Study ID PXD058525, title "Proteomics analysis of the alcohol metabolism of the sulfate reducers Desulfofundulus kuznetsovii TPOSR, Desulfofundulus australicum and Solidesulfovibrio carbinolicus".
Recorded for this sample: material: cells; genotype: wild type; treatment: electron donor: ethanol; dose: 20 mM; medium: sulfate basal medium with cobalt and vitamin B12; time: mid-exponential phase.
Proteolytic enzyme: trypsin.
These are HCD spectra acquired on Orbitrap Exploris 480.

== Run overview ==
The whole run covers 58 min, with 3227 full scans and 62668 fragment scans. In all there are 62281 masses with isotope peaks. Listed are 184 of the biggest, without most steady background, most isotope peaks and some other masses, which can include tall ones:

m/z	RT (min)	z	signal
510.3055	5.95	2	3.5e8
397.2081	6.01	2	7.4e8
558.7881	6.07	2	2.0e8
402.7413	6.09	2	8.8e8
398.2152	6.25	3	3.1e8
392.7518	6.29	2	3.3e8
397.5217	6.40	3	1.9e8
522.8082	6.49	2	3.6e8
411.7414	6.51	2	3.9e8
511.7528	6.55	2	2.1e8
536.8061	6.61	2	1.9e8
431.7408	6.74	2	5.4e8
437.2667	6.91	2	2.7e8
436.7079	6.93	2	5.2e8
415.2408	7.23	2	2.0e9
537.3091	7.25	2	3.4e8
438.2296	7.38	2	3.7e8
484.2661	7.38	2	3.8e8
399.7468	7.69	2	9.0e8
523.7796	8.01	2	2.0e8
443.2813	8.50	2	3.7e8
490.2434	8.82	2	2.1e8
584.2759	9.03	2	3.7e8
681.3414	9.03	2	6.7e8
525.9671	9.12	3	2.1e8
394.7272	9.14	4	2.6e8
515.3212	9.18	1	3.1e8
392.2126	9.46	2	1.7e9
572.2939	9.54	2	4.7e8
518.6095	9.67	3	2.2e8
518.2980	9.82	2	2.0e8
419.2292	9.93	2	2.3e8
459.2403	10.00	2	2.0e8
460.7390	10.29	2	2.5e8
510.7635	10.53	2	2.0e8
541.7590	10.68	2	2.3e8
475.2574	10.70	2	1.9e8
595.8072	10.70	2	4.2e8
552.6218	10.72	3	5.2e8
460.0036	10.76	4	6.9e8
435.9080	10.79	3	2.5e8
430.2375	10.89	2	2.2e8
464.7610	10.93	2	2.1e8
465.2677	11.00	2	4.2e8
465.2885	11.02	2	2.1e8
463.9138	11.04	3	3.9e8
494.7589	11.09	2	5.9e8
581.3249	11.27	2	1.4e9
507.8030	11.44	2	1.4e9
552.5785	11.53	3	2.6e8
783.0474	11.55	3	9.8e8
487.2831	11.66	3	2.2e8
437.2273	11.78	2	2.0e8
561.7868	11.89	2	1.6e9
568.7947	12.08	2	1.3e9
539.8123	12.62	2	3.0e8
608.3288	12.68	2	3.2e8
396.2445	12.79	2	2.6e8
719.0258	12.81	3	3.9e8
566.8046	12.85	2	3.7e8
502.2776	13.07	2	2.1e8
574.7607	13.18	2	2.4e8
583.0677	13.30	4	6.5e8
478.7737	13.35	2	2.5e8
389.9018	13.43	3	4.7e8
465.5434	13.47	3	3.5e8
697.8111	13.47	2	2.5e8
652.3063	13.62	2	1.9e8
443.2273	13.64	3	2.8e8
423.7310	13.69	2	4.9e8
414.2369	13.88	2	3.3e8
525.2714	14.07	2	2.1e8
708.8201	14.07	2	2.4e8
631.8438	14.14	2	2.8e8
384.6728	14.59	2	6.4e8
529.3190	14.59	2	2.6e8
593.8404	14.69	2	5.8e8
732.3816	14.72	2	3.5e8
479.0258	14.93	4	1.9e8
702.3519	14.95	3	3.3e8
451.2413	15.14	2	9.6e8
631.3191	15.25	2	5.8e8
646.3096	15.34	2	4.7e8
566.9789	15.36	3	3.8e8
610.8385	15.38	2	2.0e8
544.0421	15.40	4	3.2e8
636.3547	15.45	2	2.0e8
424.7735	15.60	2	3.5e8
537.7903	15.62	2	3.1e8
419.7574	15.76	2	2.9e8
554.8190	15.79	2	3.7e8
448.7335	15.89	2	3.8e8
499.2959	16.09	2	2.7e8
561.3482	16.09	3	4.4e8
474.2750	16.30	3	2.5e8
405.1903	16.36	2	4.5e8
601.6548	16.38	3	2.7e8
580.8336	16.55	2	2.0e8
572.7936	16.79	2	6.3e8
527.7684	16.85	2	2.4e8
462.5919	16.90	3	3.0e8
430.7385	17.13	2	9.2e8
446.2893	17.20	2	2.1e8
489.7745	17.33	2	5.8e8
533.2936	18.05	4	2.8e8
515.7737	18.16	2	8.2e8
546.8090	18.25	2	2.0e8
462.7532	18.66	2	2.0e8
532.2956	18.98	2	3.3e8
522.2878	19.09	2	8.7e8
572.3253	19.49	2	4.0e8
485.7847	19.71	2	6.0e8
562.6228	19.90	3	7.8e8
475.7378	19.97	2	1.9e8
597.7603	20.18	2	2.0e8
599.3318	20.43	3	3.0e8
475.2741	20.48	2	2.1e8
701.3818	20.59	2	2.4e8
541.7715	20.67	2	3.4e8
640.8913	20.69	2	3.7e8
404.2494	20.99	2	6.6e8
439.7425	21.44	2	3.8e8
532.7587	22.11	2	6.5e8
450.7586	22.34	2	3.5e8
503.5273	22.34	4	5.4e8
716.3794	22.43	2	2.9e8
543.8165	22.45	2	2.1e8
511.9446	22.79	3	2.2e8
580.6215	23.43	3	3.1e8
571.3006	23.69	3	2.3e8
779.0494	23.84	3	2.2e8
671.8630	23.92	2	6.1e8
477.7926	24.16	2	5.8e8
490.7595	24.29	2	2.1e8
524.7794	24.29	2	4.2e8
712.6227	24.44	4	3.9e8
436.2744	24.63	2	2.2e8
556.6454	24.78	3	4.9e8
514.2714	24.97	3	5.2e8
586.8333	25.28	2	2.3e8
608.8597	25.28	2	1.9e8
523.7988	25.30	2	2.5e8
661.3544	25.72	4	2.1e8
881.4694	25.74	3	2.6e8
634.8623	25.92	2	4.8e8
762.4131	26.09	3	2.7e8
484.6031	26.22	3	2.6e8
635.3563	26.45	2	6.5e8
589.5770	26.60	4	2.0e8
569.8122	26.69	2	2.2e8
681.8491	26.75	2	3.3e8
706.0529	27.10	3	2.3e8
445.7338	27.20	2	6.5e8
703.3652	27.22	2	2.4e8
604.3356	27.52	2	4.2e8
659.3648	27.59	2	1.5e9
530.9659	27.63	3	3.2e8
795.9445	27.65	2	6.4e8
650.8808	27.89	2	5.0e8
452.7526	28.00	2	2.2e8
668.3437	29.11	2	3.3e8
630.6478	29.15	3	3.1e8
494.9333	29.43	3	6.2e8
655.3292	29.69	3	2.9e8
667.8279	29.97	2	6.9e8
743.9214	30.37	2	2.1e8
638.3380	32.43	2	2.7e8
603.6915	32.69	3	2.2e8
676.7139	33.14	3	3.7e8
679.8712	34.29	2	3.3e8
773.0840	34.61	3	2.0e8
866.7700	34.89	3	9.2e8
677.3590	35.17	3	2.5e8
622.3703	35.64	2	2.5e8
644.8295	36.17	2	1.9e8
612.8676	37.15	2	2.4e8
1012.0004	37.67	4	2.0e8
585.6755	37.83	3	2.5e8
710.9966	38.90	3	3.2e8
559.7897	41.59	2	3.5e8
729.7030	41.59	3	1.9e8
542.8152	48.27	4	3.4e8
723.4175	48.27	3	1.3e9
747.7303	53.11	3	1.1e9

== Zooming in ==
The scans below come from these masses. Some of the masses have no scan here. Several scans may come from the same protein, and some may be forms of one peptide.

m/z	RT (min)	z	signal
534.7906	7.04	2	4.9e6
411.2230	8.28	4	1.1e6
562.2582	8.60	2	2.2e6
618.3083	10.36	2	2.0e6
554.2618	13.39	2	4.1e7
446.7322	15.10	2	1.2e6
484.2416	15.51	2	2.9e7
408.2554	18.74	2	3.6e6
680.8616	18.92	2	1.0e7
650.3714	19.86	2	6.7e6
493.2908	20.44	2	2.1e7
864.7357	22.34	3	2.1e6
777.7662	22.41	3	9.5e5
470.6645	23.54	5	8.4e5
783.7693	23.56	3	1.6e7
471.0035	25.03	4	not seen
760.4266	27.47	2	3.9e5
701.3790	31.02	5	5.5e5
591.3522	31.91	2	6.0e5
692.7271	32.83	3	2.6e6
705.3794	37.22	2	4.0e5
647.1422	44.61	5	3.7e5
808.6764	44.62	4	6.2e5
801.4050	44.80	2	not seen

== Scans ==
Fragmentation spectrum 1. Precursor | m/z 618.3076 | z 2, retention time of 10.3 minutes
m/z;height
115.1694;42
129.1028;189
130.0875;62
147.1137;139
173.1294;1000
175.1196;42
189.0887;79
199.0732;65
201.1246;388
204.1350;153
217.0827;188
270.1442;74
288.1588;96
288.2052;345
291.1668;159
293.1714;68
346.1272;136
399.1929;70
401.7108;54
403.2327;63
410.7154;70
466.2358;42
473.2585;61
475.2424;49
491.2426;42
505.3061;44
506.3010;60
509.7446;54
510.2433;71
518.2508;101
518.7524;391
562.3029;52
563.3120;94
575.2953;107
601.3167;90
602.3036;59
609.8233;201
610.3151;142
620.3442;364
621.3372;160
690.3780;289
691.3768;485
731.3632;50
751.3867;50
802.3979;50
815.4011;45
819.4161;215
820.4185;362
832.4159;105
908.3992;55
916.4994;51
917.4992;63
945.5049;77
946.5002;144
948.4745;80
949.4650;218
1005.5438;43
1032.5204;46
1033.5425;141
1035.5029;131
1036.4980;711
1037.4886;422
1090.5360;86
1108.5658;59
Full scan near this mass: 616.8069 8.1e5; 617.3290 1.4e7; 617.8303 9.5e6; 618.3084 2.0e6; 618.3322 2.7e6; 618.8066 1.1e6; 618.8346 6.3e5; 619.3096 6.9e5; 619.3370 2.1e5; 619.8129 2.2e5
Annotated peaks: y1-H2O at 129.1028, y1-NH3 at 130.0875, y1 at 147.1137, a2 at 173.1294, b2 at 201.1246, b3-H2O at 270.1442, b3 at 288.1588, internal-SEE at 346.1272, b4-H2O at 399.1929, y10-NH3^2 at 509.7446, y10^2 at 518.2508, y5 at 562.3029, y6-NH3 at 602.3036, y7 at 690.3780, y8-NH3 at 802.3979, y8 at 819.4161, y9 at 948.4745, y10 at 1035.5029
Leading candidate: SLSEEAGGAMRK [0.99]
Source protein: Universal stress protein (C3Y92_05335, A0A4P6HIP6, Solidesulfovibrio carbinolicus)

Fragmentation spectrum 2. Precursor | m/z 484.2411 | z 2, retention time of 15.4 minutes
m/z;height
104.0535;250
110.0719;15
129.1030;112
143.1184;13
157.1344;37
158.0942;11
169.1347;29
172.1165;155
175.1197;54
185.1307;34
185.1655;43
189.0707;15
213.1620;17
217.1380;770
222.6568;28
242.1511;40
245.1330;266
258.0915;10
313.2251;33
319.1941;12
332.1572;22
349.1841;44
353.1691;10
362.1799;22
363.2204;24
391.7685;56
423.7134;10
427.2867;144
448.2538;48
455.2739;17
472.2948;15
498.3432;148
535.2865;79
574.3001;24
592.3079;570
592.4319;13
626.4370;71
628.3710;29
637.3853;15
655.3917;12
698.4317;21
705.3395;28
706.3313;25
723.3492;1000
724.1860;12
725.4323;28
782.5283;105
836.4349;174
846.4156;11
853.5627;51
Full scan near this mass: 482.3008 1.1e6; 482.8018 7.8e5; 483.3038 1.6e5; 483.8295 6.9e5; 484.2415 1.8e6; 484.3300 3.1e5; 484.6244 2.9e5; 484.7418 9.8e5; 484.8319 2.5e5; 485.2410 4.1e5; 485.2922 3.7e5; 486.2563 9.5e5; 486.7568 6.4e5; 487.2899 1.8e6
Annotated peaks: immonium M at 104.0535, y1-NH3 at 158.0942, y1 at 175.1197, internal-MG at 189.0707, a2 at 217.1380, b2 at 245.1330, y3-NH3 at 332.1572, y3 at 349.1841, y7-H2O^2 at 353.1691, y7^2 at 362.1799, y4 at 448.2538, y5 at 535.2865, y6-H2O at 574.3001, y6 at 592.3079, y7-H2O at 705.3395, b7 at 706.3313, y7 at 723.3492, y8 at 836.4349
Leading candidate: MLMGSVSSR [0.99]
Source protein: Universal stress protein (C3Y92_05335, A0A4P6HIP6, Solidesulfovibrio carbinolicus)
Another precursor seems to contribute: IAGVKPLLR, 2+, precursor 483.83. Ions: b2 at 185.1307, b3 at 242.1511, y4 at 498.3432, y5 at 626.4370, y7 at 782.5283, y8 at 853.5627

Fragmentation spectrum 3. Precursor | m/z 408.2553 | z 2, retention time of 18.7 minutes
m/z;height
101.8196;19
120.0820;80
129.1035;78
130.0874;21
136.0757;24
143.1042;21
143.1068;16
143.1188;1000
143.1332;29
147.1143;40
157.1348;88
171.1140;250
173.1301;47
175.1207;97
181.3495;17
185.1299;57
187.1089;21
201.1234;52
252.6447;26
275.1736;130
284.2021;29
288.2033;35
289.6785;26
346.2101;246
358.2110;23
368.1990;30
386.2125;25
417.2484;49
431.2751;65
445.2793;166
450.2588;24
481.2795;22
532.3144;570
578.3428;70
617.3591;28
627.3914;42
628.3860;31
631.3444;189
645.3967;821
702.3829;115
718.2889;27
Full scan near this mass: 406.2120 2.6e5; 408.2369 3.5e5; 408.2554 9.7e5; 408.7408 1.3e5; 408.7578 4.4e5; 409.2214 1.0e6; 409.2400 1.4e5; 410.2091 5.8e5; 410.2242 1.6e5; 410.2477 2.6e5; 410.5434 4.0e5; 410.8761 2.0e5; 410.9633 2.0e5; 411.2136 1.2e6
Annotated peaks: y1-H2O at 129.1035, y1-NH3 at 130.0874, a2 at 143.1188, y1 at 147.1143, b2 at 171.1140, internal-SV at 187.1089, y2-NH3 at 201.1234, y3 at 275.1736, b3 at 284.2021, y4 at 346.2101, y5 at 445.2793, y6 at 532.3144, y7-H2O at 627.3914, y7 at 645.3967
Leading candidate: GILSVAGAK [0.99]
Source protein: Cobalamin biosynthesis protein CobW (C3Y92_08125, A0A4P6HJC7, Solidesulfovibrio carbinolicus)

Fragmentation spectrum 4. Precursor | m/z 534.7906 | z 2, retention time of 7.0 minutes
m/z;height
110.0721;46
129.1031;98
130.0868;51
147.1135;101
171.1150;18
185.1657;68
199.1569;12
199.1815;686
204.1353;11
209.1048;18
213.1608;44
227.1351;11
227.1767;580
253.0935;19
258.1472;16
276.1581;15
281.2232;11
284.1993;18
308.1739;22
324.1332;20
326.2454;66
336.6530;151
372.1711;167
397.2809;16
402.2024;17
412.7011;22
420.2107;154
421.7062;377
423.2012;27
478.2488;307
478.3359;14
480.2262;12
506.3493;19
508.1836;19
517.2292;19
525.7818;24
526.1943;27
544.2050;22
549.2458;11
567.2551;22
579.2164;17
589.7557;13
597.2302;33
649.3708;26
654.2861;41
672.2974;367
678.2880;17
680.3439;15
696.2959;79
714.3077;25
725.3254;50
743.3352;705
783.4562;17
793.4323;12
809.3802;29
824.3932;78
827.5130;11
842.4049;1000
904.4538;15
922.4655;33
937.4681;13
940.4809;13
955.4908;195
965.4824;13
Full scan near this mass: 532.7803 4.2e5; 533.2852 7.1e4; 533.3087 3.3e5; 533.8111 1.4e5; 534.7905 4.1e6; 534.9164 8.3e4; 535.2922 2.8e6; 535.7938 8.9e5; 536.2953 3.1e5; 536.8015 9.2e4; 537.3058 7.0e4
Annotated peaks: immonium H at 110.0721, y1-H2O at 129.1031, y1-NH3 at 130.0868, y1 at 147.1135, internal-VA at 171.1150, internal-LV-CO at 185.1657, a2 at 199.1815, internal-AH at 209.1048, internal-LV at 213.1608, b2 at 227.1767, internal-HD at 253.0935, y2-H2O at 258.1472, y2 at 276.1581, internal-LVA at 284.1993, internal-VAH at 308.1739, internal-AHD at 324.1332, b3 at 326.2454, y6^2 at 336.6530, y7^2 at 372.1711, b4 at 397.2809, y4-H2O at 402.2024, y8-H2O^2 at 412.7011, y4 at 420.2107, y8^2 at 421.7062, internal-VAHD at 423.2012, y9^2 at 478.2488, y5-H2O at 517.2292, prec-H2O^2 at 525.7818, b6 at 649.3708, y6-H2O at 654.2861, y6 at 672.2974, y7-H2O at 725.3254, y7 at 743.3352, b8 at 793.4323, y8-H2O at 824.3932, y8 at 842.4049, b9-H2O at 904.4538, b9 at 922.4655, y9 at 955.4908
Leading candidate: ILVAHDGSEK [0.99]
Source protein: Universal stress protein (C3Y92_05335, A0A4P6HIP6, Solidesulfovibrio carbinolicus)

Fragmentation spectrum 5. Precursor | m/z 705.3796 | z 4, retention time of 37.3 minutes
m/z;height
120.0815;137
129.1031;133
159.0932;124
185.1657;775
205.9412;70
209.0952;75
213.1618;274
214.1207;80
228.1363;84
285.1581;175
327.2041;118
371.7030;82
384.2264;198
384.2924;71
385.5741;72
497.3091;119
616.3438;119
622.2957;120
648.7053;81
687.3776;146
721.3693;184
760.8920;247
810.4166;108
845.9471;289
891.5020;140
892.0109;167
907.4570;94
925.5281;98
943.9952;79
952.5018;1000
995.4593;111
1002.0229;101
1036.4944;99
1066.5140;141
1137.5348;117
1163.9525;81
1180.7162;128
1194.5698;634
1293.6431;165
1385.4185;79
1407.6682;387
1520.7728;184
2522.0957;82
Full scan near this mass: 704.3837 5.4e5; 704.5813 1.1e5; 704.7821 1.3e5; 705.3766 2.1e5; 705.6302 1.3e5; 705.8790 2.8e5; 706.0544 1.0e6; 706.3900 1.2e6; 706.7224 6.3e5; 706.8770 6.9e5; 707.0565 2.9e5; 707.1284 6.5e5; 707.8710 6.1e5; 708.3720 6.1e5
Annotated peaks: immonium W at 159.0932, y5 at 616.3438, b6 at 622.2957, y6 at 687.3776, b7 at 721.3693, y17^2 at 891.5020, y17^2 isotope at 892.0109, b8 at 907.4570, b9 at 1036.4944, y11 at 1180.7162
Leading candidate: NHAALDVWEPGSTMKPLLVAAALQER at M+1 [0.90]
Source protein: Peptidoglycan synthetase (C3Y92_05255, A0A4P6HHS4, Solidesulfovibrio carbinolicus)

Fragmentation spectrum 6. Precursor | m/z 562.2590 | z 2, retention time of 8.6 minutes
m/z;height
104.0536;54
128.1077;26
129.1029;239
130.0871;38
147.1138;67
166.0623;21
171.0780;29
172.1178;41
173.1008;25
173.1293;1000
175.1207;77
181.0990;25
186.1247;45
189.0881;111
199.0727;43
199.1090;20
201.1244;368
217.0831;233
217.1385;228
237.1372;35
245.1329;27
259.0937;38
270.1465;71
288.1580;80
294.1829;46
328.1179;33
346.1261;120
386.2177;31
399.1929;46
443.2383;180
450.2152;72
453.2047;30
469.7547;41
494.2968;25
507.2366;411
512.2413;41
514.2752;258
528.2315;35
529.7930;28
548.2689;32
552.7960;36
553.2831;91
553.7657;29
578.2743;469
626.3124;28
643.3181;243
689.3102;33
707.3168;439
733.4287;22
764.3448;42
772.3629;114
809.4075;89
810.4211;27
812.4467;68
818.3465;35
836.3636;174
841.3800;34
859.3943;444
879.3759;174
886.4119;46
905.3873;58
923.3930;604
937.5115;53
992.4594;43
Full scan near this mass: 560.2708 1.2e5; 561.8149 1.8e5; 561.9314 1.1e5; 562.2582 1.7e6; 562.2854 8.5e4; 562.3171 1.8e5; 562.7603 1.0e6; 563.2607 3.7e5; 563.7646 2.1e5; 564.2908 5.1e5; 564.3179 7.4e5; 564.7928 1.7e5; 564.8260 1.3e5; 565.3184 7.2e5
Compared with scan 1, this peptide measures about 112.10 Da lighter. Recurring here: that scan's b2 and b3. Moved by the same mass: that scan's y5 to 450.2152 (y4 here), y7 to 578.2743 (y6 here), y8 to 707.3168 (y7 here), y9 to 836.3636 (y8 here), y10 to 923.3930 (y9 here).
Annotated peaks: immonium M at 104.0536, a2 at 173.1293, y1 at 175.1207, internal-SE-CO at 189.0881, internal-SE-H2O at 199.0727, b2 at 201.1244, internal-SE at 217.0831, internal-EE at 259.0937, b3-H2O at 270.1465, b3 at 288.1580, internal-SEE-H2O at 328.1179, internal-SEE at 346.1261, y4-CH4SO at 386.2177, b4-H2O at 399.1929, y5-CH4SO at 443.2383, y4 at 450.2152, y5 at 507.2366, y6-CH4SO at 514.2752, b5-H2O at 528.2315, y6 at 578.2743, y7-CH4SO at 643.3181, y7-H2O at 689.3102, y7 at 707.3168, y8-CH4SO at 772.3629, y8-H2O at 818.3465, y8 at 836.3636, y9-CH4SO at 859.3943, y9-H2O at 905.3873, y9 at 923.3930
Leading candidate: SLSEEAGGAM(+15.99)R [0.99]
Source protein: Universal stress protein (C3Y92_05335, A0A4P6HIP6, Solidesulfovibrio carbinolicus)

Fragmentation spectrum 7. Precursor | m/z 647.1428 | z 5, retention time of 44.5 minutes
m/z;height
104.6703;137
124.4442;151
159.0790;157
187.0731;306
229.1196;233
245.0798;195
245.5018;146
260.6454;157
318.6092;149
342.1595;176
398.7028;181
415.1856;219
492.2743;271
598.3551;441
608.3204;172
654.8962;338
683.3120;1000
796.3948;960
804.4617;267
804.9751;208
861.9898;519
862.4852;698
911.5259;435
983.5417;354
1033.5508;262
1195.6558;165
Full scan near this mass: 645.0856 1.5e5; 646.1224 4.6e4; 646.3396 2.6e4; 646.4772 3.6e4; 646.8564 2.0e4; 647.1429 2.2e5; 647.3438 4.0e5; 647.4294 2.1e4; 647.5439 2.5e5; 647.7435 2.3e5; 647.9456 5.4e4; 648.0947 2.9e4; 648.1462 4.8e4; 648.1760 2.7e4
Annotated peaks: internal-AD at 187.0731, internal-LD at 229.1196, internal-DE at 245.0798, b7^2 at 342.1595, b8^2 at 398.7028, internal-ADEV at 415.1856, y10^2 at 492.2743, y12^2 at 598.3551, y13^2 at 654.8962, b7 at 683.3120, b8 at 796.3948, y16^2 at 804.4617, y17^2 at 861.9898, y17^2 isotope at 862.4852, y18^2 at 911.5259, y10 at 983.5417, y20^2 at 1033.5508
Leading candidate: DGRPADAILDAADEVDADLIVIGSTGKHGALR [0.90]
Source protein: Universal stress protein (C3Y92_05335, A0A4P6HIP6, Solidesulfovibrio carbinolicus)

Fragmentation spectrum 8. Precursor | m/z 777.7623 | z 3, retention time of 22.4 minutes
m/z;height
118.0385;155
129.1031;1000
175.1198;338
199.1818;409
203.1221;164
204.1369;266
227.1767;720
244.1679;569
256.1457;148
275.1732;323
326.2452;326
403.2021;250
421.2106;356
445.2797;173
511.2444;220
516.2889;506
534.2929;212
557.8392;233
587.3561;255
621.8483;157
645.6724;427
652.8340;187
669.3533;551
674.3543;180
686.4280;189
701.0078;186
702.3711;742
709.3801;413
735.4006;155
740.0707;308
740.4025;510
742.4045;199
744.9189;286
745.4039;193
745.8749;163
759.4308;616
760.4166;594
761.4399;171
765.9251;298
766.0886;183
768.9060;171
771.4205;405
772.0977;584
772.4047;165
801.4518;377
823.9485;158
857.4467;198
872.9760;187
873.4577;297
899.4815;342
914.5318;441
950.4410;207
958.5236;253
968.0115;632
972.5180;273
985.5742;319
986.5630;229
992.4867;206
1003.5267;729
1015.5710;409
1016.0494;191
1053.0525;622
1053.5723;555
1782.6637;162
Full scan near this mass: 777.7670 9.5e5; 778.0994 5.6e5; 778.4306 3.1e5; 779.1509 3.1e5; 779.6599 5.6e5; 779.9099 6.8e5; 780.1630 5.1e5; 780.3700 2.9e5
Annotated peaks: y1-H2O at 129.1031, a2 at 199.1818, y2 at 204.1369, b2 at 227.1767, y3 at 275.1732, b3 at 326.2452, y5 at 445.2797, y7 at 587.3561, y21^3 at 669.3533, y8 at 686.4280, y22^3 at 702.3711, b14^2 at 709.3801, y23^3 at 740.0707, y23^3 isotope at 740.4025, b15^2 at 765.9251, prec-NH3^3 at 772.0977, y9 at 801.4518, b17^2 at 872.9760, y19^2 at 899.4815, y10 at 914.5318, y20^2 at 968.0115, b20^2 at 972.5180, y11 at 985.5742, y21^2 at 1003.5267, y22^2 at 1053.0525
Leading candidate: ILVAHD(-18.01)GSEKADKALDVAAGIAGK [0.30]; or ILVAHDGSEKAD(-18.01)KALDVAAGIAGK [0.25]; or ILVAHDGS(-18.01)EKADKALDVAAGIAGK [0.20]; or ILVAHDGSE(-18.01)KADKALDVAAGIAGK [0.10]
The doubt is over which residue is modified.
Source protein: Universal stress protein (C3Y92_05335, A0A4P6HIP6, Solidesulfovibrio carbinolicus)

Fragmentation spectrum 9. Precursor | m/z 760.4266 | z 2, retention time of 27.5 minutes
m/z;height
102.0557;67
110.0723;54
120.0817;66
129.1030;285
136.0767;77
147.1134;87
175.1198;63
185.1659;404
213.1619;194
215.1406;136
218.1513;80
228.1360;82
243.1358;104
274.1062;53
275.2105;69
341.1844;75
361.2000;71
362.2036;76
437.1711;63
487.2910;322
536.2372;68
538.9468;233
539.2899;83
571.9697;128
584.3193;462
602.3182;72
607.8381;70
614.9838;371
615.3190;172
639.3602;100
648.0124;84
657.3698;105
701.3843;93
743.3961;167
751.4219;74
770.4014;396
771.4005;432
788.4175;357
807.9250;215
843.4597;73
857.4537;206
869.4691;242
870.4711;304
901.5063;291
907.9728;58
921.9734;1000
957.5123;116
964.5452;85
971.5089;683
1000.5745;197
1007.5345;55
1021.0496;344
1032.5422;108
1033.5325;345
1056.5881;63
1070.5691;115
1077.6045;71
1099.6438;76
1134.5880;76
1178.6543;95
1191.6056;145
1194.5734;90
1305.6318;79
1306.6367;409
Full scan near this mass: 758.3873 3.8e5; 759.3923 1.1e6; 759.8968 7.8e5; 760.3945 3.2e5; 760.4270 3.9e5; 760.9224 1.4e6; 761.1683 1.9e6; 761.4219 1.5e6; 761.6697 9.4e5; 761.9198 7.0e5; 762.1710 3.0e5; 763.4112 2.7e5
Annotated peaks: a1 at 102.0557, immonium F at 120.0817, y1-H2O at 129.1030, y1 at 147.1134, a2 at 215.1406, y2 at 218.1513, b2 at 243.1358, y12^2 at 639.3602, prec-H2O^2 at 751.4219, y9 at 964.5452, b9 at 971.5089, y11 at 1178.6543
Leading candidate: EIVDVDKTAAFLAK [0.90]
Source protein: Peptidoglycan synthetase (C3Y92_05255, A0A4P6HHS4, Solidesulfovibrio carbinolicus)
Another precursor seems to contribute: IVDGTYVWPGTGPR, 2+, precursor 759.39. Ions: y1 at 175.1198, b2 at 213.1619, y6 at 584.3193, y7 at 770.4014, y8 at 869.4691, y12 at 1305.6318

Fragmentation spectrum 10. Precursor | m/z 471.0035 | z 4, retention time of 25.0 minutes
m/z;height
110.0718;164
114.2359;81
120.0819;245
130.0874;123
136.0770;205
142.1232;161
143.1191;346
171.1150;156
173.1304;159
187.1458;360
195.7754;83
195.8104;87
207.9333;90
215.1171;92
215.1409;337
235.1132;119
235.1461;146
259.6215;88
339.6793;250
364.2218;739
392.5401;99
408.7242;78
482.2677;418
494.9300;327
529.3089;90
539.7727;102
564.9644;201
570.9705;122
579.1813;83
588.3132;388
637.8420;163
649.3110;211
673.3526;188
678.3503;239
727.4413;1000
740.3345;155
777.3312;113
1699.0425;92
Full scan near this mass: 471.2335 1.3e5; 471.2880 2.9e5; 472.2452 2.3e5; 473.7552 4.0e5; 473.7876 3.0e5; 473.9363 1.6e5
Annotated peaks: immonium H at 110.0718, immonium F at 120.0819, a2 at 143.1191, b2 at 171.1150, y10^3 at 392.5401, y7^2 at 408.7242, y8^2 at 482.2677, y13^3 at 494.9300, y9^2 at 539.7727, y15^3 at 570.9705, y10^2 at 588.3132, y11^2 at 637.8420, y12^2 at 673.3526
Leading candidate: AVEVHAVPDFSGMPLRR [0.99]
Source protein: Peptidoglycan synthetase (C3Y92_05255, A0A4P6HHS4, Solidesulfovibrio carbinolicus)

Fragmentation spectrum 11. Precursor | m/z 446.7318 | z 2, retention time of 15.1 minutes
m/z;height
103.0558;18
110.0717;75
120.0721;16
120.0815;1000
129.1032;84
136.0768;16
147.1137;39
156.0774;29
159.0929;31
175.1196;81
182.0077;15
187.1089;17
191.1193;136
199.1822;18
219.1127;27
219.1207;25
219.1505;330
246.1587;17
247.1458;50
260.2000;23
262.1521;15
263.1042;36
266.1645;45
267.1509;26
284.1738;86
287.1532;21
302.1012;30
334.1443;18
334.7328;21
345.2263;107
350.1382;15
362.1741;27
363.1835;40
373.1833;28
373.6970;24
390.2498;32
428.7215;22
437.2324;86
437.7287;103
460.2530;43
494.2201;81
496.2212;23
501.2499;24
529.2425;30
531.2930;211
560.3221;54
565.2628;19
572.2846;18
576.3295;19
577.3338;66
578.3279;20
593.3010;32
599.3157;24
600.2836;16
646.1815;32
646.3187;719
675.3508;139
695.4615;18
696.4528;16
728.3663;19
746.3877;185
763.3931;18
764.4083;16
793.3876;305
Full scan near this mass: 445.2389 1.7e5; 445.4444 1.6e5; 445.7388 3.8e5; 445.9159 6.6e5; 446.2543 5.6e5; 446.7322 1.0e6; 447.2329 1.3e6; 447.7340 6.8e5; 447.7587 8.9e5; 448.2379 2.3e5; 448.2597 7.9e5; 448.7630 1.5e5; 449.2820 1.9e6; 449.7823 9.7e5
Annotated peaks: immonium F at 120.0815, y1 at 175.1196, a2 at 219.1505, y2 at 246.1587, b2 at 247.1458, internal-FD at 263.1042, internal-DAD at 302.1012, internal-FDA at 334.1443, y3 at 345.2263, b3 at 362.1741, prec-H2O^2 at 437.7287, y4 at 460.2530, y5 at 531.2930, y6 at 646.3187, y7 at 793.3876
Leading candidate: VFDADVAR [0.99]
Source protein: Peptidoglycan synthetase (C3Y92_05255, A0A4P6HHS4, Solidesulfovibrio carbinolicus)

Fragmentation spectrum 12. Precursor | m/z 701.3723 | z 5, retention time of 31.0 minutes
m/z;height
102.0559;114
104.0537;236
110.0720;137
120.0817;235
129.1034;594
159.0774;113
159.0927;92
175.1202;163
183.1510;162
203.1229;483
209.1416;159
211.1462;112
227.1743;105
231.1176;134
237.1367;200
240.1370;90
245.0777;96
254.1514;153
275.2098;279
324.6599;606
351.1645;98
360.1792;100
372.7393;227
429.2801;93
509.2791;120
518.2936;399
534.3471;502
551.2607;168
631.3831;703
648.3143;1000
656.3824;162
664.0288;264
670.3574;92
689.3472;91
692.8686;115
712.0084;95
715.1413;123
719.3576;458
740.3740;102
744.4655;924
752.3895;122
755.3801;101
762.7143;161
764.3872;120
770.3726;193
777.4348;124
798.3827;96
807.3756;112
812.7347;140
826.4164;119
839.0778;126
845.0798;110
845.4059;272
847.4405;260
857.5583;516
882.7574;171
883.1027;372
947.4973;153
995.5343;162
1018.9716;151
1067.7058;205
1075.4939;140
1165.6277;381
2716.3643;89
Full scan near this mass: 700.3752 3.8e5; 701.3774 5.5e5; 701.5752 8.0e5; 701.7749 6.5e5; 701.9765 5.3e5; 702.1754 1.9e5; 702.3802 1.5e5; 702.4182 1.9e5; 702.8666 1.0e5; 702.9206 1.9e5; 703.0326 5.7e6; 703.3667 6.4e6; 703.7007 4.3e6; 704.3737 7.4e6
Annotated peaks: nothing assigned
Leading candidate: unidentified

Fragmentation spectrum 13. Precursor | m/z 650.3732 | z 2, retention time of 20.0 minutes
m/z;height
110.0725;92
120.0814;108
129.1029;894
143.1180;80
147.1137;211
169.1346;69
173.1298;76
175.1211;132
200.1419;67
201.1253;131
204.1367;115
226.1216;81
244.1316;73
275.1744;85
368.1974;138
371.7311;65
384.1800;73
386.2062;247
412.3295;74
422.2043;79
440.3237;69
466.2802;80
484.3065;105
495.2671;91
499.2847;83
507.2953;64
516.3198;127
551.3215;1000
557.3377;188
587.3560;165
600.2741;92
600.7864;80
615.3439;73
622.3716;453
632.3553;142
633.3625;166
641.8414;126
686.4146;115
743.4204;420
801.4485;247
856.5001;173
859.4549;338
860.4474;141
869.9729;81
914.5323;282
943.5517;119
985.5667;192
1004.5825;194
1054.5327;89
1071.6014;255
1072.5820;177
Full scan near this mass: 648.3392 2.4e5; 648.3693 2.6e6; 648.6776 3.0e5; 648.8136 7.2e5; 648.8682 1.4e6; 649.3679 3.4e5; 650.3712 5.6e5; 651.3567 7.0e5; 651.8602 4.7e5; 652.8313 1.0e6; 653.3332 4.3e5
Annotated peaks: y1-H2O at 129.1029, y1 at 147.1137, y2 at 204.1367, y3 at 275.1744, b4-H2O at 368.1974, b4 at 386.2062, b5 at 499.2847, y6 at 516.3198, y12^2 at 557.3377, y7 at 587.3560, prec-NH3^2 at 641.8414, y8 at 686.4146, y9 at 801.4485, y10 at 914.5323, y11 at 985.5667
Leading candidate: ADKALDVAAGIAGK [0.99]
Source protein: Universal stress protein (C3Y92_05335, A0A4P6HIP6, Solidesulfovibrio carbinolicus)

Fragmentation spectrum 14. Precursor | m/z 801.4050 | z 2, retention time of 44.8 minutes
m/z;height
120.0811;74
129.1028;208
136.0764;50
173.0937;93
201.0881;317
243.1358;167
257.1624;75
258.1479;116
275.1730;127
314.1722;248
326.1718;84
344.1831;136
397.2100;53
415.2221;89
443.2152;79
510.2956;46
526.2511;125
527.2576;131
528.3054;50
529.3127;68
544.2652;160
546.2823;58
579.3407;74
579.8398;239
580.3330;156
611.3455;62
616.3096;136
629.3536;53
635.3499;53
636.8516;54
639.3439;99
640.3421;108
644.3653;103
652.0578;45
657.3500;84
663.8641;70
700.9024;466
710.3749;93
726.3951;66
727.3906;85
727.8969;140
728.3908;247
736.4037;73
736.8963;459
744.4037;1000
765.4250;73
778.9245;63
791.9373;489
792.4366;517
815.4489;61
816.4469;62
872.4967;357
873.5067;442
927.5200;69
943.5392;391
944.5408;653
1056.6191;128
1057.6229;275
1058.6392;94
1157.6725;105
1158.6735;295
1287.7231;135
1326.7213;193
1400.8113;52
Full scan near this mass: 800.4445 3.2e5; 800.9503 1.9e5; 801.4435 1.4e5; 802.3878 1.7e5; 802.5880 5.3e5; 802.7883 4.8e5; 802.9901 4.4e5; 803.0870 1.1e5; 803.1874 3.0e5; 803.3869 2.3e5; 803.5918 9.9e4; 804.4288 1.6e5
Annotated peaks: nothing assigned
Leading candidate: not identified

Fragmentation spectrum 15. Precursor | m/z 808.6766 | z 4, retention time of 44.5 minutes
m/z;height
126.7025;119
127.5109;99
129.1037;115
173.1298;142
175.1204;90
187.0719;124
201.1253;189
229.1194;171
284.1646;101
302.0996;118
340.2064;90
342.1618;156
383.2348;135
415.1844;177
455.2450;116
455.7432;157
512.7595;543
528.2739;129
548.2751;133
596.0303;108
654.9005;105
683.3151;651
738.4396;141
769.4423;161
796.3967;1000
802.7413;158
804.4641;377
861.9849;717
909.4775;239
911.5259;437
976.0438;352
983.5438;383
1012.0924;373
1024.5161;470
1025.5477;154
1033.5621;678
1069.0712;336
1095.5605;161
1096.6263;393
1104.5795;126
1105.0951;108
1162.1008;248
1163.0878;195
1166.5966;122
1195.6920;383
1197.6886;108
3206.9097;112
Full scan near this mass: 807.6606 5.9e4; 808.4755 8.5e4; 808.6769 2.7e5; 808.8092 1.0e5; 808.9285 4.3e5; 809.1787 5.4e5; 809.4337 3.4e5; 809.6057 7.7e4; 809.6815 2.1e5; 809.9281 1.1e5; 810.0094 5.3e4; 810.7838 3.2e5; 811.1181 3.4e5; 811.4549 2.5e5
The same neutral mass as scan 7, in a different charge state and at about the same time. The peaks in common include that scan's b7^2, b8, y10, y13^2, y16^2, y17^2, y18^2 and y20^2.
Annotated peaks: y1 at 175.1204, internal-AD at 187.0719, internal-LD-CO at 201.1253, internal-LD at 229.1194, internal-DAD at 302.0996, b7^2 at 342.1618, internal-ADEV at 415.1844, b9^2 at 455.2450, b10^2 at 512.7595, b11^2 at 548.2751, y13^2 at 654.9005, b7 at 683.3151, y7 at 738.4396, b8 at 796.3967, y16^2 at 804.4641, y17^2 at 861.9849, b9 at 909.4775, y18^2 at 911.5259, y19^2 at 976.0438, y10 at 983.5438, b10 at 1024.5161, y20^2 at 1033.5621, y21^2 at 1069.0712, b11 at 1095.5605, y11 at 1096.6263, y22^2 at 1104.5795, y23^2 at 1162.1008, b12 at 1166.5966, y12 at 1195.6920
Leading candidate: DGRPADAILDAADEVDADLIVIGSTGKHGALR [0.99]
Source protein: Universal stress protein (C3Y92_05335, A0A4P6HIP6, Solidesulfovibrio carbinolicus)

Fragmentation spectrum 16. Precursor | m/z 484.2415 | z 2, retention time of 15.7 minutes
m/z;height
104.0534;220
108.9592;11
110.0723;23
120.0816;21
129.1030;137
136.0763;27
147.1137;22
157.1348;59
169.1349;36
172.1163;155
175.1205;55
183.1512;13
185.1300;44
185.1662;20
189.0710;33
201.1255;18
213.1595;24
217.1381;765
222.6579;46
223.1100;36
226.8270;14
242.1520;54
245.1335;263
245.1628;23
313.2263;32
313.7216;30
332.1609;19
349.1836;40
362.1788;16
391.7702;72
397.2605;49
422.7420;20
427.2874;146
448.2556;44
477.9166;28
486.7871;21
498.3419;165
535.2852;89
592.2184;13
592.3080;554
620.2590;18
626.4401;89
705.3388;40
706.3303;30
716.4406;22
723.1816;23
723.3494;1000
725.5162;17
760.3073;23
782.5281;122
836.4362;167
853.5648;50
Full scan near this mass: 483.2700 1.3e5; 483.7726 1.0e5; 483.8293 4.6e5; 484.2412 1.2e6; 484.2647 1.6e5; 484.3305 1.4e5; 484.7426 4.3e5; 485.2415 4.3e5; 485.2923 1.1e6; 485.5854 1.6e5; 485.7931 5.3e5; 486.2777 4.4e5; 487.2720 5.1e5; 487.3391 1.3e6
The same precursor as scan 2 and at about the same time. Recurring here: scan 2's y1, y3, y4, y5, y6, y7, y7^2 and y8.
Annotated peaks: immonium M at 104.0534, y1 at 175.1205, internal-MG at 189.0710, a2 at 217.1381, b2 at 245.1335, y3-NH3 at 332.1609, y3 at 349.1836, y7^2 at 362.1788, y4 at 448.2556, y5 at 535.2852, y6 at 592.3080, y7-H2O at 705.3388, b7 at 706.3303, y7 at 723.3494, y8 at 836.4362
Leading candidate: MLMGSVSSR [0.99]
Source protein: Universal stress protein (C3Y92_05335, A0A4P6HIP6, Solidesulfovibrio carbinolicus)
Another precursor seems to contribute: IAGVKPLLR, 2+, precursor 483.83. Ions: b2 at 185.1300, b3 at 242.1520, y4 at 498.3419, y5 at 626.4401, y7 at 782.5281, y8 at 853.5648

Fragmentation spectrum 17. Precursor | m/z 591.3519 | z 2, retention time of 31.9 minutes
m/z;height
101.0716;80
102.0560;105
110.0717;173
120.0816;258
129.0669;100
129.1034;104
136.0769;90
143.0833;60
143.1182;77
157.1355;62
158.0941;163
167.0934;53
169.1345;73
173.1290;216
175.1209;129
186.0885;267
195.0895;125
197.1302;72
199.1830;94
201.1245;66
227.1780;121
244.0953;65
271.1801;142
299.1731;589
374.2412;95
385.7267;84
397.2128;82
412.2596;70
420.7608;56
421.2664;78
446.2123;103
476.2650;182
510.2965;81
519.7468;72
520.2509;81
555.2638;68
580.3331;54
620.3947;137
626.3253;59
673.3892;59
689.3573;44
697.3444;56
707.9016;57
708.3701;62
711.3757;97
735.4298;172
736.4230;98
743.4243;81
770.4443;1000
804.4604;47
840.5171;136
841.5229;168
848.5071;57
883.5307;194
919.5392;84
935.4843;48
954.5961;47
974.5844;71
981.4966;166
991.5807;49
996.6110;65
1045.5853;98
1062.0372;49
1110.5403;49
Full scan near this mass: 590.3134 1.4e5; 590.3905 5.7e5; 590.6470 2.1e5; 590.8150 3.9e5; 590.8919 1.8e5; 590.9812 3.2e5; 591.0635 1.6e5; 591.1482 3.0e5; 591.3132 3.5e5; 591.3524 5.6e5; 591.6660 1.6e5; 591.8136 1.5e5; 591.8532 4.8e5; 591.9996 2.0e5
Annotated peaks: immonium E at 102.0560, y1-H2O at 129.1034, a2 at 158.0941, b2 at 186.0885, a3 at 271.1801, b3 at 299.1731, y4 at 374.2412, y8^2 at 385.7267, internal-PGLE at 397.2128, b4 at 412.2596, internal-PGLEI at 510.2965, y7 at 673.3892, y8 at 770.4443, y9 at 883.5307, y10 at 996.6110
Leading candidate: NALIPGLEIGGK [0.90]
Source protein: Peptidoglycan synthetase (C3Y92_05255, A0A4P6HHS4, Solidesulfovibrio carbinolicus)

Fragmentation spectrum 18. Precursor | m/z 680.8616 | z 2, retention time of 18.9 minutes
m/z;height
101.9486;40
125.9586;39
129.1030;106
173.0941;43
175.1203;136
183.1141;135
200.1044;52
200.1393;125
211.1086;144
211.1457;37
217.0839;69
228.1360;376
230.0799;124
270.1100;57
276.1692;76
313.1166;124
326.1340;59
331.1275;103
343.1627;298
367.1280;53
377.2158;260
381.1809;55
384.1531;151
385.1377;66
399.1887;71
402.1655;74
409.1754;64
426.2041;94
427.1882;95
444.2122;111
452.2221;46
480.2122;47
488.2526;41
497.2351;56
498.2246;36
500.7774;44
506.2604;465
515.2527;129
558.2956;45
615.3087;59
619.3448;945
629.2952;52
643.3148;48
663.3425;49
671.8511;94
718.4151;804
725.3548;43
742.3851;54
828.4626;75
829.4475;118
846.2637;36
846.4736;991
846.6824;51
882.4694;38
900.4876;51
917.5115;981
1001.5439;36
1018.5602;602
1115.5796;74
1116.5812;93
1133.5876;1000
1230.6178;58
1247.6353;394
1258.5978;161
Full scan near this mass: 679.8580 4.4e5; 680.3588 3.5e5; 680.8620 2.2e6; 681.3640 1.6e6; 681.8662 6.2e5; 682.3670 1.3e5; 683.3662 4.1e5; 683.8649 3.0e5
Annotated peaks: internal-TA at 173.0941, y1 at 175.1203, internal-AQ at 200.1044, a2 at 200.1393, b2-NH3 at 211.1086, internal-DT at 217.0839, b2 at 228.1360, internal-ND at 230.0799, y2 at 276.1692, internal-NDT-H2O at 313.1166, b3-NH3 at 326.1340, internal-NDT at 331.1275, b3 at 343.1627, y3 at 377.2158, internal-NDTA at 402.1655, b4-H2O at 426.2041, b4-NH3 at 427.1882, b4 at 444.2122, y4-H2O at 488.2526, b5-H2O at 497.2351, b5-NH3 at 498.2246, y9-H2O^2 at 500.7774, y4 at 506.2604, b5 at 515.2527, y10-H2O^2 at 558.2956, y11-H2O^2 at 615.3087, y5 at 619.3448, b6 at 643.3148, prec-H2O^2 at 671.8511, y6 at 718.4151, b7-NH3 at 725.3548, b7 at 742.3851, y7-H2O at 828.4626, y7-NH3 at 829.4475, y7 at 846.4736, y8-NH3 at 900.4876, y8 at 917.5115, y9 at 1018.5602, y10-H2O at 1115.5796, y10-H2O isotope at 1116.5812, y10 at 1133.5876, y11 at 1247.6353
Leading candidate: INDTAQVLETTR [0.99]
Source protein: Cobalamin biosynthesis protein CobW (C3Y92_08125, A0A4P6HJC7, Solidesulfovibrio carbinolicus)

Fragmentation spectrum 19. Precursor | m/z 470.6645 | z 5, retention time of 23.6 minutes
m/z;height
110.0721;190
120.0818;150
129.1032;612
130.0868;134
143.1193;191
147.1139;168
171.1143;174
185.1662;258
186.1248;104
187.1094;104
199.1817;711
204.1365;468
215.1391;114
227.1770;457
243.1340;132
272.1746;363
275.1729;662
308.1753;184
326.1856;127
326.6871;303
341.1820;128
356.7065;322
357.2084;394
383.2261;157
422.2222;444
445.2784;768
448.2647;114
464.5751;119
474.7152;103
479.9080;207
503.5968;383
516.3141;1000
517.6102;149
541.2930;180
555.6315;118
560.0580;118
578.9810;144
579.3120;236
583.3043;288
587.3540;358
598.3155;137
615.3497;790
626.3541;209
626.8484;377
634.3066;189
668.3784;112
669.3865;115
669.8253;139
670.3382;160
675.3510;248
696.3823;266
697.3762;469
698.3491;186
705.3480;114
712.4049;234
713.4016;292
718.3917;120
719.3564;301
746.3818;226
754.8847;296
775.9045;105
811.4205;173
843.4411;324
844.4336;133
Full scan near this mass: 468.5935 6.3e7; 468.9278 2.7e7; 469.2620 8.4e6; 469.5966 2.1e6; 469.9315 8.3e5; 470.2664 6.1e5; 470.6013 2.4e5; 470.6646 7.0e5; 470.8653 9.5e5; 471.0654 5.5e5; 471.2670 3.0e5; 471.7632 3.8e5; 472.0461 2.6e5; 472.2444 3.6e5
Compared with scan 13, this peptide measures about 1049.55 Da heavier. Shared peaks include scan 13's y1, y2, y3, y6 and y7.
Annotated peaks: immonium H at 110.0721, y1-H2O at 129.1032, y1-NH3 at 130.0868, y1 at 147.1139, y2-H2O at 186.1248, y2-NH3 at 187.1094, a2 at 199.1817, y2 at 204.1365, b2 at 227.1770, y3 at 275.1729, internal-VAH at 308.1753, y5 at 445.2784, y6 at 516.3141, y7 at 587.3540, y8-NH3 at 669.3865, y21^3 at 675.3510, b14^2 at 718.3917
Leading candidate: ILVAHDGSEKADKALDVAAGIAGK [0.90]
Source protein: Universal stress protein (C3Y92_05335, A0A4P6HIP6, Solidesulfovibrio carbinolicus)

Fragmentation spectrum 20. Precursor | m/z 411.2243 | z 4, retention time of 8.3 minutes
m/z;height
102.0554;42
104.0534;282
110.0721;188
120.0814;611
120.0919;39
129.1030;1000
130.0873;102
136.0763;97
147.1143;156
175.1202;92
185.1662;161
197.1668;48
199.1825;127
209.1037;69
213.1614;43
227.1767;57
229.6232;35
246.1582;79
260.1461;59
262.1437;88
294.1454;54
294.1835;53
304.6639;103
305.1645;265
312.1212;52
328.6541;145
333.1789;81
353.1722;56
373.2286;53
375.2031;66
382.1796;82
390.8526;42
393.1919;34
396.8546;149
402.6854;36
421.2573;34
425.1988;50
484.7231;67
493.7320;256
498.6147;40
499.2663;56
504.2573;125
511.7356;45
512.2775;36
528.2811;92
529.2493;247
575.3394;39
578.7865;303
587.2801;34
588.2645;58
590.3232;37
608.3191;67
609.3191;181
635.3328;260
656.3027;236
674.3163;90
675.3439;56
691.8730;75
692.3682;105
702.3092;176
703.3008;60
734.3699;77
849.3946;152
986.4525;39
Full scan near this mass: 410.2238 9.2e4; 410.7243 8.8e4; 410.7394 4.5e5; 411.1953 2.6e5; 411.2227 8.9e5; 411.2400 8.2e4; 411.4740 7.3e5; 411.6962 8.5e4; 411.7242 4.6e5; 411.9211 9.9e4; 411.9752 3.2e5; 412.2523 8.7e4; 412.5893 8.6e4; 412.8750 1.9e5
Annotated peaks: immonium E at 102.0554, immonium M at 104.0534, immonium H at 110.0721, y1-H2O at 129.1030, y1-NH3 at 130.0873, y1 at 147.1143, b2 at 260.1461, y2 at 262.1437, y3 at 333.1789, y10^3 at 353.1722, b3 at 373.2286, internal-LVAH at 421.2573, y8^2 at 425.1988, y9-H2O^2 at 484.7231, y9^2 at 493.7320, b14^3 at 499.2663, y10^2 at 529.2493, y11^2 at 578.7865, y5 at 590.3232, y12^2 at 635.3328, y13^2 at 691.8730, y13^2 isotope at 692.3682, y7 at 734.3699, y8 at 849.3946, y9 at 986.4525
Leading candidate: MKILVAHDGSEKADK [0.99]
Source protein: Universal stress protein (C3Y92_05335, A0A4P6HIP6, Solidesulfovibrio carbinolicus)

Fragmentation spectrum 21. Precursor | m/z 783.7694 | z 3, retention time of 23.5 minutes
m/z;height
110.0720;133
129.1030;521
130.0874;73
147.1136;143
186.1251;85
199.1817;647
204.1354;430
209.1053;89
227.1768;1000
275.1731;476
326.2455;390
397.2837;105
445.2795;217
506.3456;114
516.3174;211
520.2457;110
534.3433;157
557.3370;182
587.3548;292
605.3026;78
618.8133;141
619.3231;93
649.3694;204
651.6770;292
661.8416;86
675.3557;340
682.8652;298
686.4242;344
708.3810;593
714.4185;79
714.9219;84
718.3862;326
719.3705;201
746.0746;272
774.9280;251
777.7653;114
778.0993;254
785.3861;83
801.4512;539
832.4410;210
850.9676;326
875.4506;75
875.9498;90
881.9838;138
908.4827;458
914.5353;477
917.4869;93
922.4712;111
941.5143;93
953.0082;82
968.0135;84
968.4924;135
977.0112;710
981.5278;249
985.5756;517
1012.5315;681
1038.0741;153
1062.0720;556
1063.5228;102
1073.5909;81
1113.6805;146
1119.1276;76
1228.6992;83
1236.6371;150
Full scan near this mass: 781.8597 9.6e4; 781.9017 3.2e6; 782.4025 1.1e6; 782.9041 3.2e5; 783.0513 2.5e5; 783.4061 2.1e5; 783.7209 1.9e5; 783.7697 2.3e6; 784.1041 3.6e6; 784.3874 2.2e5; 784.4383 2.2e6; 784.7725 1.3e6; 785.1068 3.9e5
Same neutral mass as scan 19, at another charge and at about the same time. Shared peaks include scan 19's b14^2, y1, y2, y3, y5, y6, y7 and y21^3.
Annotated peaks: immonium H at 110.0720, y1-H2O at 129.1030, y1-NH3 at 130.0874, y1 at 147.1136, y2-H2O at 186.1251, a2 at 199.1817, y2 at 204.1354, internal-AH at 209.1053, b2 at 227.1768, y3 at 275.1731, b3 at 326.2455, b4 at 397.2837, y5 at 445.2795, a5 at 506.3456, y6 at 516.3174, b5 at 534.3433, y12^2 at 557.3370, y7 at 587.3548, b12^2 at 618.8133, b6 at 649.3694, y21^3 at 675.3557, b13^2 at 682.8652, y8 at 686.4242, y22^3 at 708.3810, y15^2 at 714.4185, y15^2 isotope at 714.9219, b14^2 at 718.3862, y23^3 at 746.0746, b15^2 at 774.9280, prec-H2O^3 at 777.7653, prec-NH3^3 at 778.0993, y9 at 801.4512, b16^2 at 832.4410, y18^2 at 850.9676, b17^2 at 881.9838, y19^2 at 908.4827, y10 at 914.5353, b18^2 at 917.4869, b9 at 922.4712, b19^2 at 953.0082, y20-H2O^2 at 968.0135, y20-NH3^2 at 968.4924, y20^2 at 977.0112, b20^2 at 981.5278, y11 at 985.5756, y21^2 at 1012.5315, b21^2 at 1038.0741, y22^2 at 1062.0720, b22^2 at 1073.5909, y13 at 1228.6992, b12 at 1236.6371
Leading candidate: ILVAHDGSEKADKALDVAAGIAGK [0.99]
Source protein: Universal stress protein (C3Y92_05335, A0A4P6HIP6, Solidesulfovibrio carbinolicus)

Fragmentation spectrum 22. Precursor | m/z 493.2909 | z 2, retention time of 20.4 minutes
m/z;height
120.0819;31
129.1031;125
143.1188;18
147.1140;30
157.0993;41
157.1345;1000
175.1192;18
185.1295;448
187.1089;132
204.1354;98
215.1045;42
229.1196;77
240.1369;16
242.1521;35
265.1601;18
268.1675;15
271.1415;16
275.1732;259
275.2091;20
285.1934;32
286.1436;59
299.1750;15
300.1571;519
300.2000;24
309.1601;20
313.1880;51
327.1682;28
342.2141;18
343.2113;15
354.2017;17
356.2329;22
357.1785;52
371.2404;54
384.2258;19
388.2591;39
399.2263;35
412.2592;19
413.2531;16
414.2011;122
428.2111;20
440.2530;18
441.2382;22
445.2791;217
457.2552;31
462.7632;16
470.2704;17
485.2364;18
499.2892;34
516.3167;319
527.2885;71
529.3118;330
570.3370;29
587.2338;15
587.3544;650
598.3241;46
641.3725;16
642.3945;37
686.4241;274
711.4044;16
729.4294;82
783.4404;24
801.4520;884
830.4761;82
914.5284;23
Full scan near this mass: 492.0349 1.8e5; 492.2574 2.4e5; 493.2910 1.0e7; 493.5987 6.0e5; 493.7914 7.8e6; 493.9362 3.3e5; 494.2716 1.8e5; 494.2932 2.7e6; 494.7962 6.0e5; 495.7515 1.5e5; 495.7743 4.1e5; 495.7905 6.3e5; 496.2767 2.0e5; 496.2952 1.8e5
Relative to scan 13, this peptide measures about 314.16 Da lighter. Recurring here: that scan's y1, y2, y3, y6, y7, y8, y9 and y10.
Annotated peaks: y1-H2O at 129.1031, y1 at 147.1140, a2 at 157.1345, b2 at 185.1295, y2-NH3 at 187.1089, y2 at 204.1354, internal-DV at 215.1045, internal-LD at 229.1196, internal-VAA at 242.1521, y3 at 275.1732, internal-DVA at 286.1436, internal-VAAG at 299.1750, b3 at 300.1571, internal-AAGI at 313.1880, internal-DVAA at 357.1785, y4 at 388.2591, b4 at 399.2263, y5 at 445.2791, y6-NH3 at 499.2892, y6 at 516.3167, y7 at 587.3544, b7 at 598.3241, y8 at 686.4241, b8 at 711.4044, y9-H2O at 783.4404, y9 at 801.4520, y10 at 914.5284
Leading candidate: ALDVAAGIAGK [0.99]
Source protein: Universal stress protein (C3Y92_05335, A0A4P6HIP6, Solidesulfovibrio carbinolicus)
Another precursor seems to contribute: GVTSLPGSLR, 2+, precursor 493.79. Ions: b2 at 157.0993, y1 at 175.1192, y5 at 529.3118, y6 at 642.3945, y7 at 729.4294, y8 at 830.4761

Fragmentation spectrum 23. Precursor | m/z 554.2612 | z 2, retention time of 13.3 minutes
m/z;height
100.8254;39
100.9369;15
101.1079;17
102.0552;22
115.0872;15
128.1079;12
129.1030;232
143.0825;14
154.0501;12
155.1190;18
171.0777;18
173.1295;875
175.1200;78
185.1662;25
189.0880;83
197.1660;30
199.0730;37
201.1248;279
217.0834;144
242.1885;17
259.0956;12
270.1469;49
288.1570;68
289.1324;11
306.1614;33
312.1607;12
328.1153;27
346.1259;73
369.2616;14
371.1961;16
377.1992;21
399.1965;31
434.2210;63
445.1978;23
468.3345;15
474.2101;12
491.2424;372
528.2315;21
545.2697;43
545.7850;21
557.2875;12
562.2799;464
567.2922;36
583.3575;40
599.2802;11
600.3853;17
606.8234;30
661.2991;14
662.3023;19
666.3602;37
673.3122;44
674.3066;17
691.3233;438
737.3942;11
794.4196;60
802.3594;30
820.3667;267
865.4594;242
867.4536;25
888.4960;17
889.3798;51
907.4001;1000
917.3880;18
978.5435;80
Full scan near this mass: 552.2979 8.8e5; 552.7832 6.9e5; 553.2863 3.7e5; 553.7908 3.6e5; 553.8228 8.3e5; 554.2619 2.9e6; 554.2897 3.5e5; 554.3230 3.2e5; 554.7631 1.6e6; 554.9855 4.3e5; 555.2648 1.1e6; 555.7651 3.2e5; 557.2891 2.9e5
Compared with scan 6, the neutral mass is about 16.00 Da lighter. Shared peaks include scan 6's b2, b3 and y1. Moved by the same mass: scan 6's y4 to 434.2210, y5 to 491.2424, y6 to 562.2799, y7 to 691.3233, y8 to 820.3667.
Annotated peaks: immonium E at 102.0552, a2 at 173.1295, y1 at 175.1200, internal-SE-CO at 189.0880, internal-SE-H2O at 199.0730, b2 at 201.1248, internal-SE at 217.0834, internal-EE at 259.0956, b3-H2O at 270.1469, b3 at 288.1570, y2-NH3 at 289.1324, y2 at 306.1614, internal-SEE-H2O at 328.1153, internal-SEE at 346.1259, y3 at 377.1992, y4 at 434.2210, y9-H2O^2 at 445.1978, y5 at 491.2424, b5-H2O at 528.2315, y6 at 562.2799, y7-H2O at 673.3122, b7 at 674.3066, y7 at 691.3233, b9 at 802.3594, y8 at 820.3667, y9 at 907.4001
Leading candidate: SLSEEAGGAMR [0.99]
Source protein: Universal stress protein (C3Y92_05335, A0A4P6HIP6, Solidesulfovibrio carbinolicus)

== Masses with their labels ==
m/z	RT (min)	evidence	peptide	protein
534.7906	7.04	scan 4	ILVAHDGSEK	Universal stress protein (A0A4P6HIP6)
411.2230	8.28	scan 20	MKILVAHDGSEKADK	Universal stress protein (A0A4P6HIP6)
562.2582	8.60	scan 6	SLSEEAGGAM(+15.99)R	Universal stress protein (A0A4P6HIP6)
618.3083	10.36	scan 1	SLSEEAGGAMRK	Universal stress protein (A0A4P6HIP6)
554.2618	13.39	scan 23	SLSEEAGGAMR	Universal stress protein (A0A4P6HIP6)
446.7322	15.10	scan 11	VFDADVAR	Peptidoglycan synthetase (A0A4P6HHS4)
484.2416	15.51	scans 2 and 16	MLMGSVSSR	Universal stress protein (A0A4P6HIP6)
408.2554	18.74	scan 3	GILSVAGAK	Cobalamin biosynthesis protein CobW (A0A4P6HJC7)
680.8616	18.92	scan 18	INDTAQVLETTR	Cobalamin biosynthesis protein CobW (A0A4P6HJC7)
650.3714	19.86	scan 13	ADKALDVAAGIAGK	Universal stress protein (A0A4P6HIP6)
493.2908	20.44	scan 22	ALDVAAGIAGK	Universal stress protein (A0A4P6HIP6)
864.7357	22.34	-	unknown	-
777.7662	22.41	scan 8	ILVAHD(-18.01)GSEKADKALDVAAGIAGK (site uncertain)	Universal stress protein (A0A4P6HIP6)
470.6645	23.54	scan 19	ILVAHDGSEKADKALDVAAGIAGK	Universal stress protein (A0A4P6HIP6)
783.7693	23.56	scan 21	ILVAHDGSEKADKALDVAAGIAGK	Universal stress protein (A0A4P6HIP6)
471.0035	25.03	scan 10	AVEVHAVPDFSGMPLRR	Peptidoglycan synthetase (A0A4P6HHS4)
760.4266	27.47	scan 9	EIVDVDKTAAFLAK	Peptidoglycan synthetase (A0A4P6HHS4)
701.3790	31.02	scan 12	unknown	-
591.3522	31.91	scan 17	NALIPGLEIGGK	Peptidoglycan synthetase (A0A4P6HHS4)
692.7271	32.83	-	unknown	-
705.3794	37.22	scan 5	NHAALDVWEPGSTMKPLLVAAALQER at M+1	Peptidoglycan synthetase (A0A4P6HHS4)
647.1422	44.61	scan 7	DGRPADAILDAADEVDADLIVIGSTGKHGALR	Universal stress protein (A0A4P6HIP6)
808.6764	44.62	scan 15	DGRPADAILDAADEVDADLIVIGSTGKHGALR	Universal stress protein (A0A4P6HIP6)
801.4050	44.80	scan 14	unknown	-

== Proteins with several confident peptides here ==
- Scans 1, 2, 4, 6, 7, 8, 13, 15, 16, 19, 20, 21, 22 and 23: 9 peptides of Universal stress protein (C3Y92_05335, A0A4P6HIP6, Solidesulfovibrio carbinolicus). These scans cover residues 1-26, 58-69 and 87-127 of its 140 residues.
- Scans 3 and 18: 2 peptides of Cobalamin biosynthesis protein CobW (C3Y92_08125, A0A4P6HJC7, Solidesulfovibrio carbinolicus). These scans cover residues 174-185 and 274-282 of its 336 residues.
- Scans 5, 9, 10, 11 and 17: 5 peptides of Peptidoglycan synthetase (C3Y92_05255, A0A4P6HHS4, Solidesulfovibrio carbinolicus). These scans cover residues 95-108, 290-315, 458-465, 484-495 and 612-628 of its 676 residues.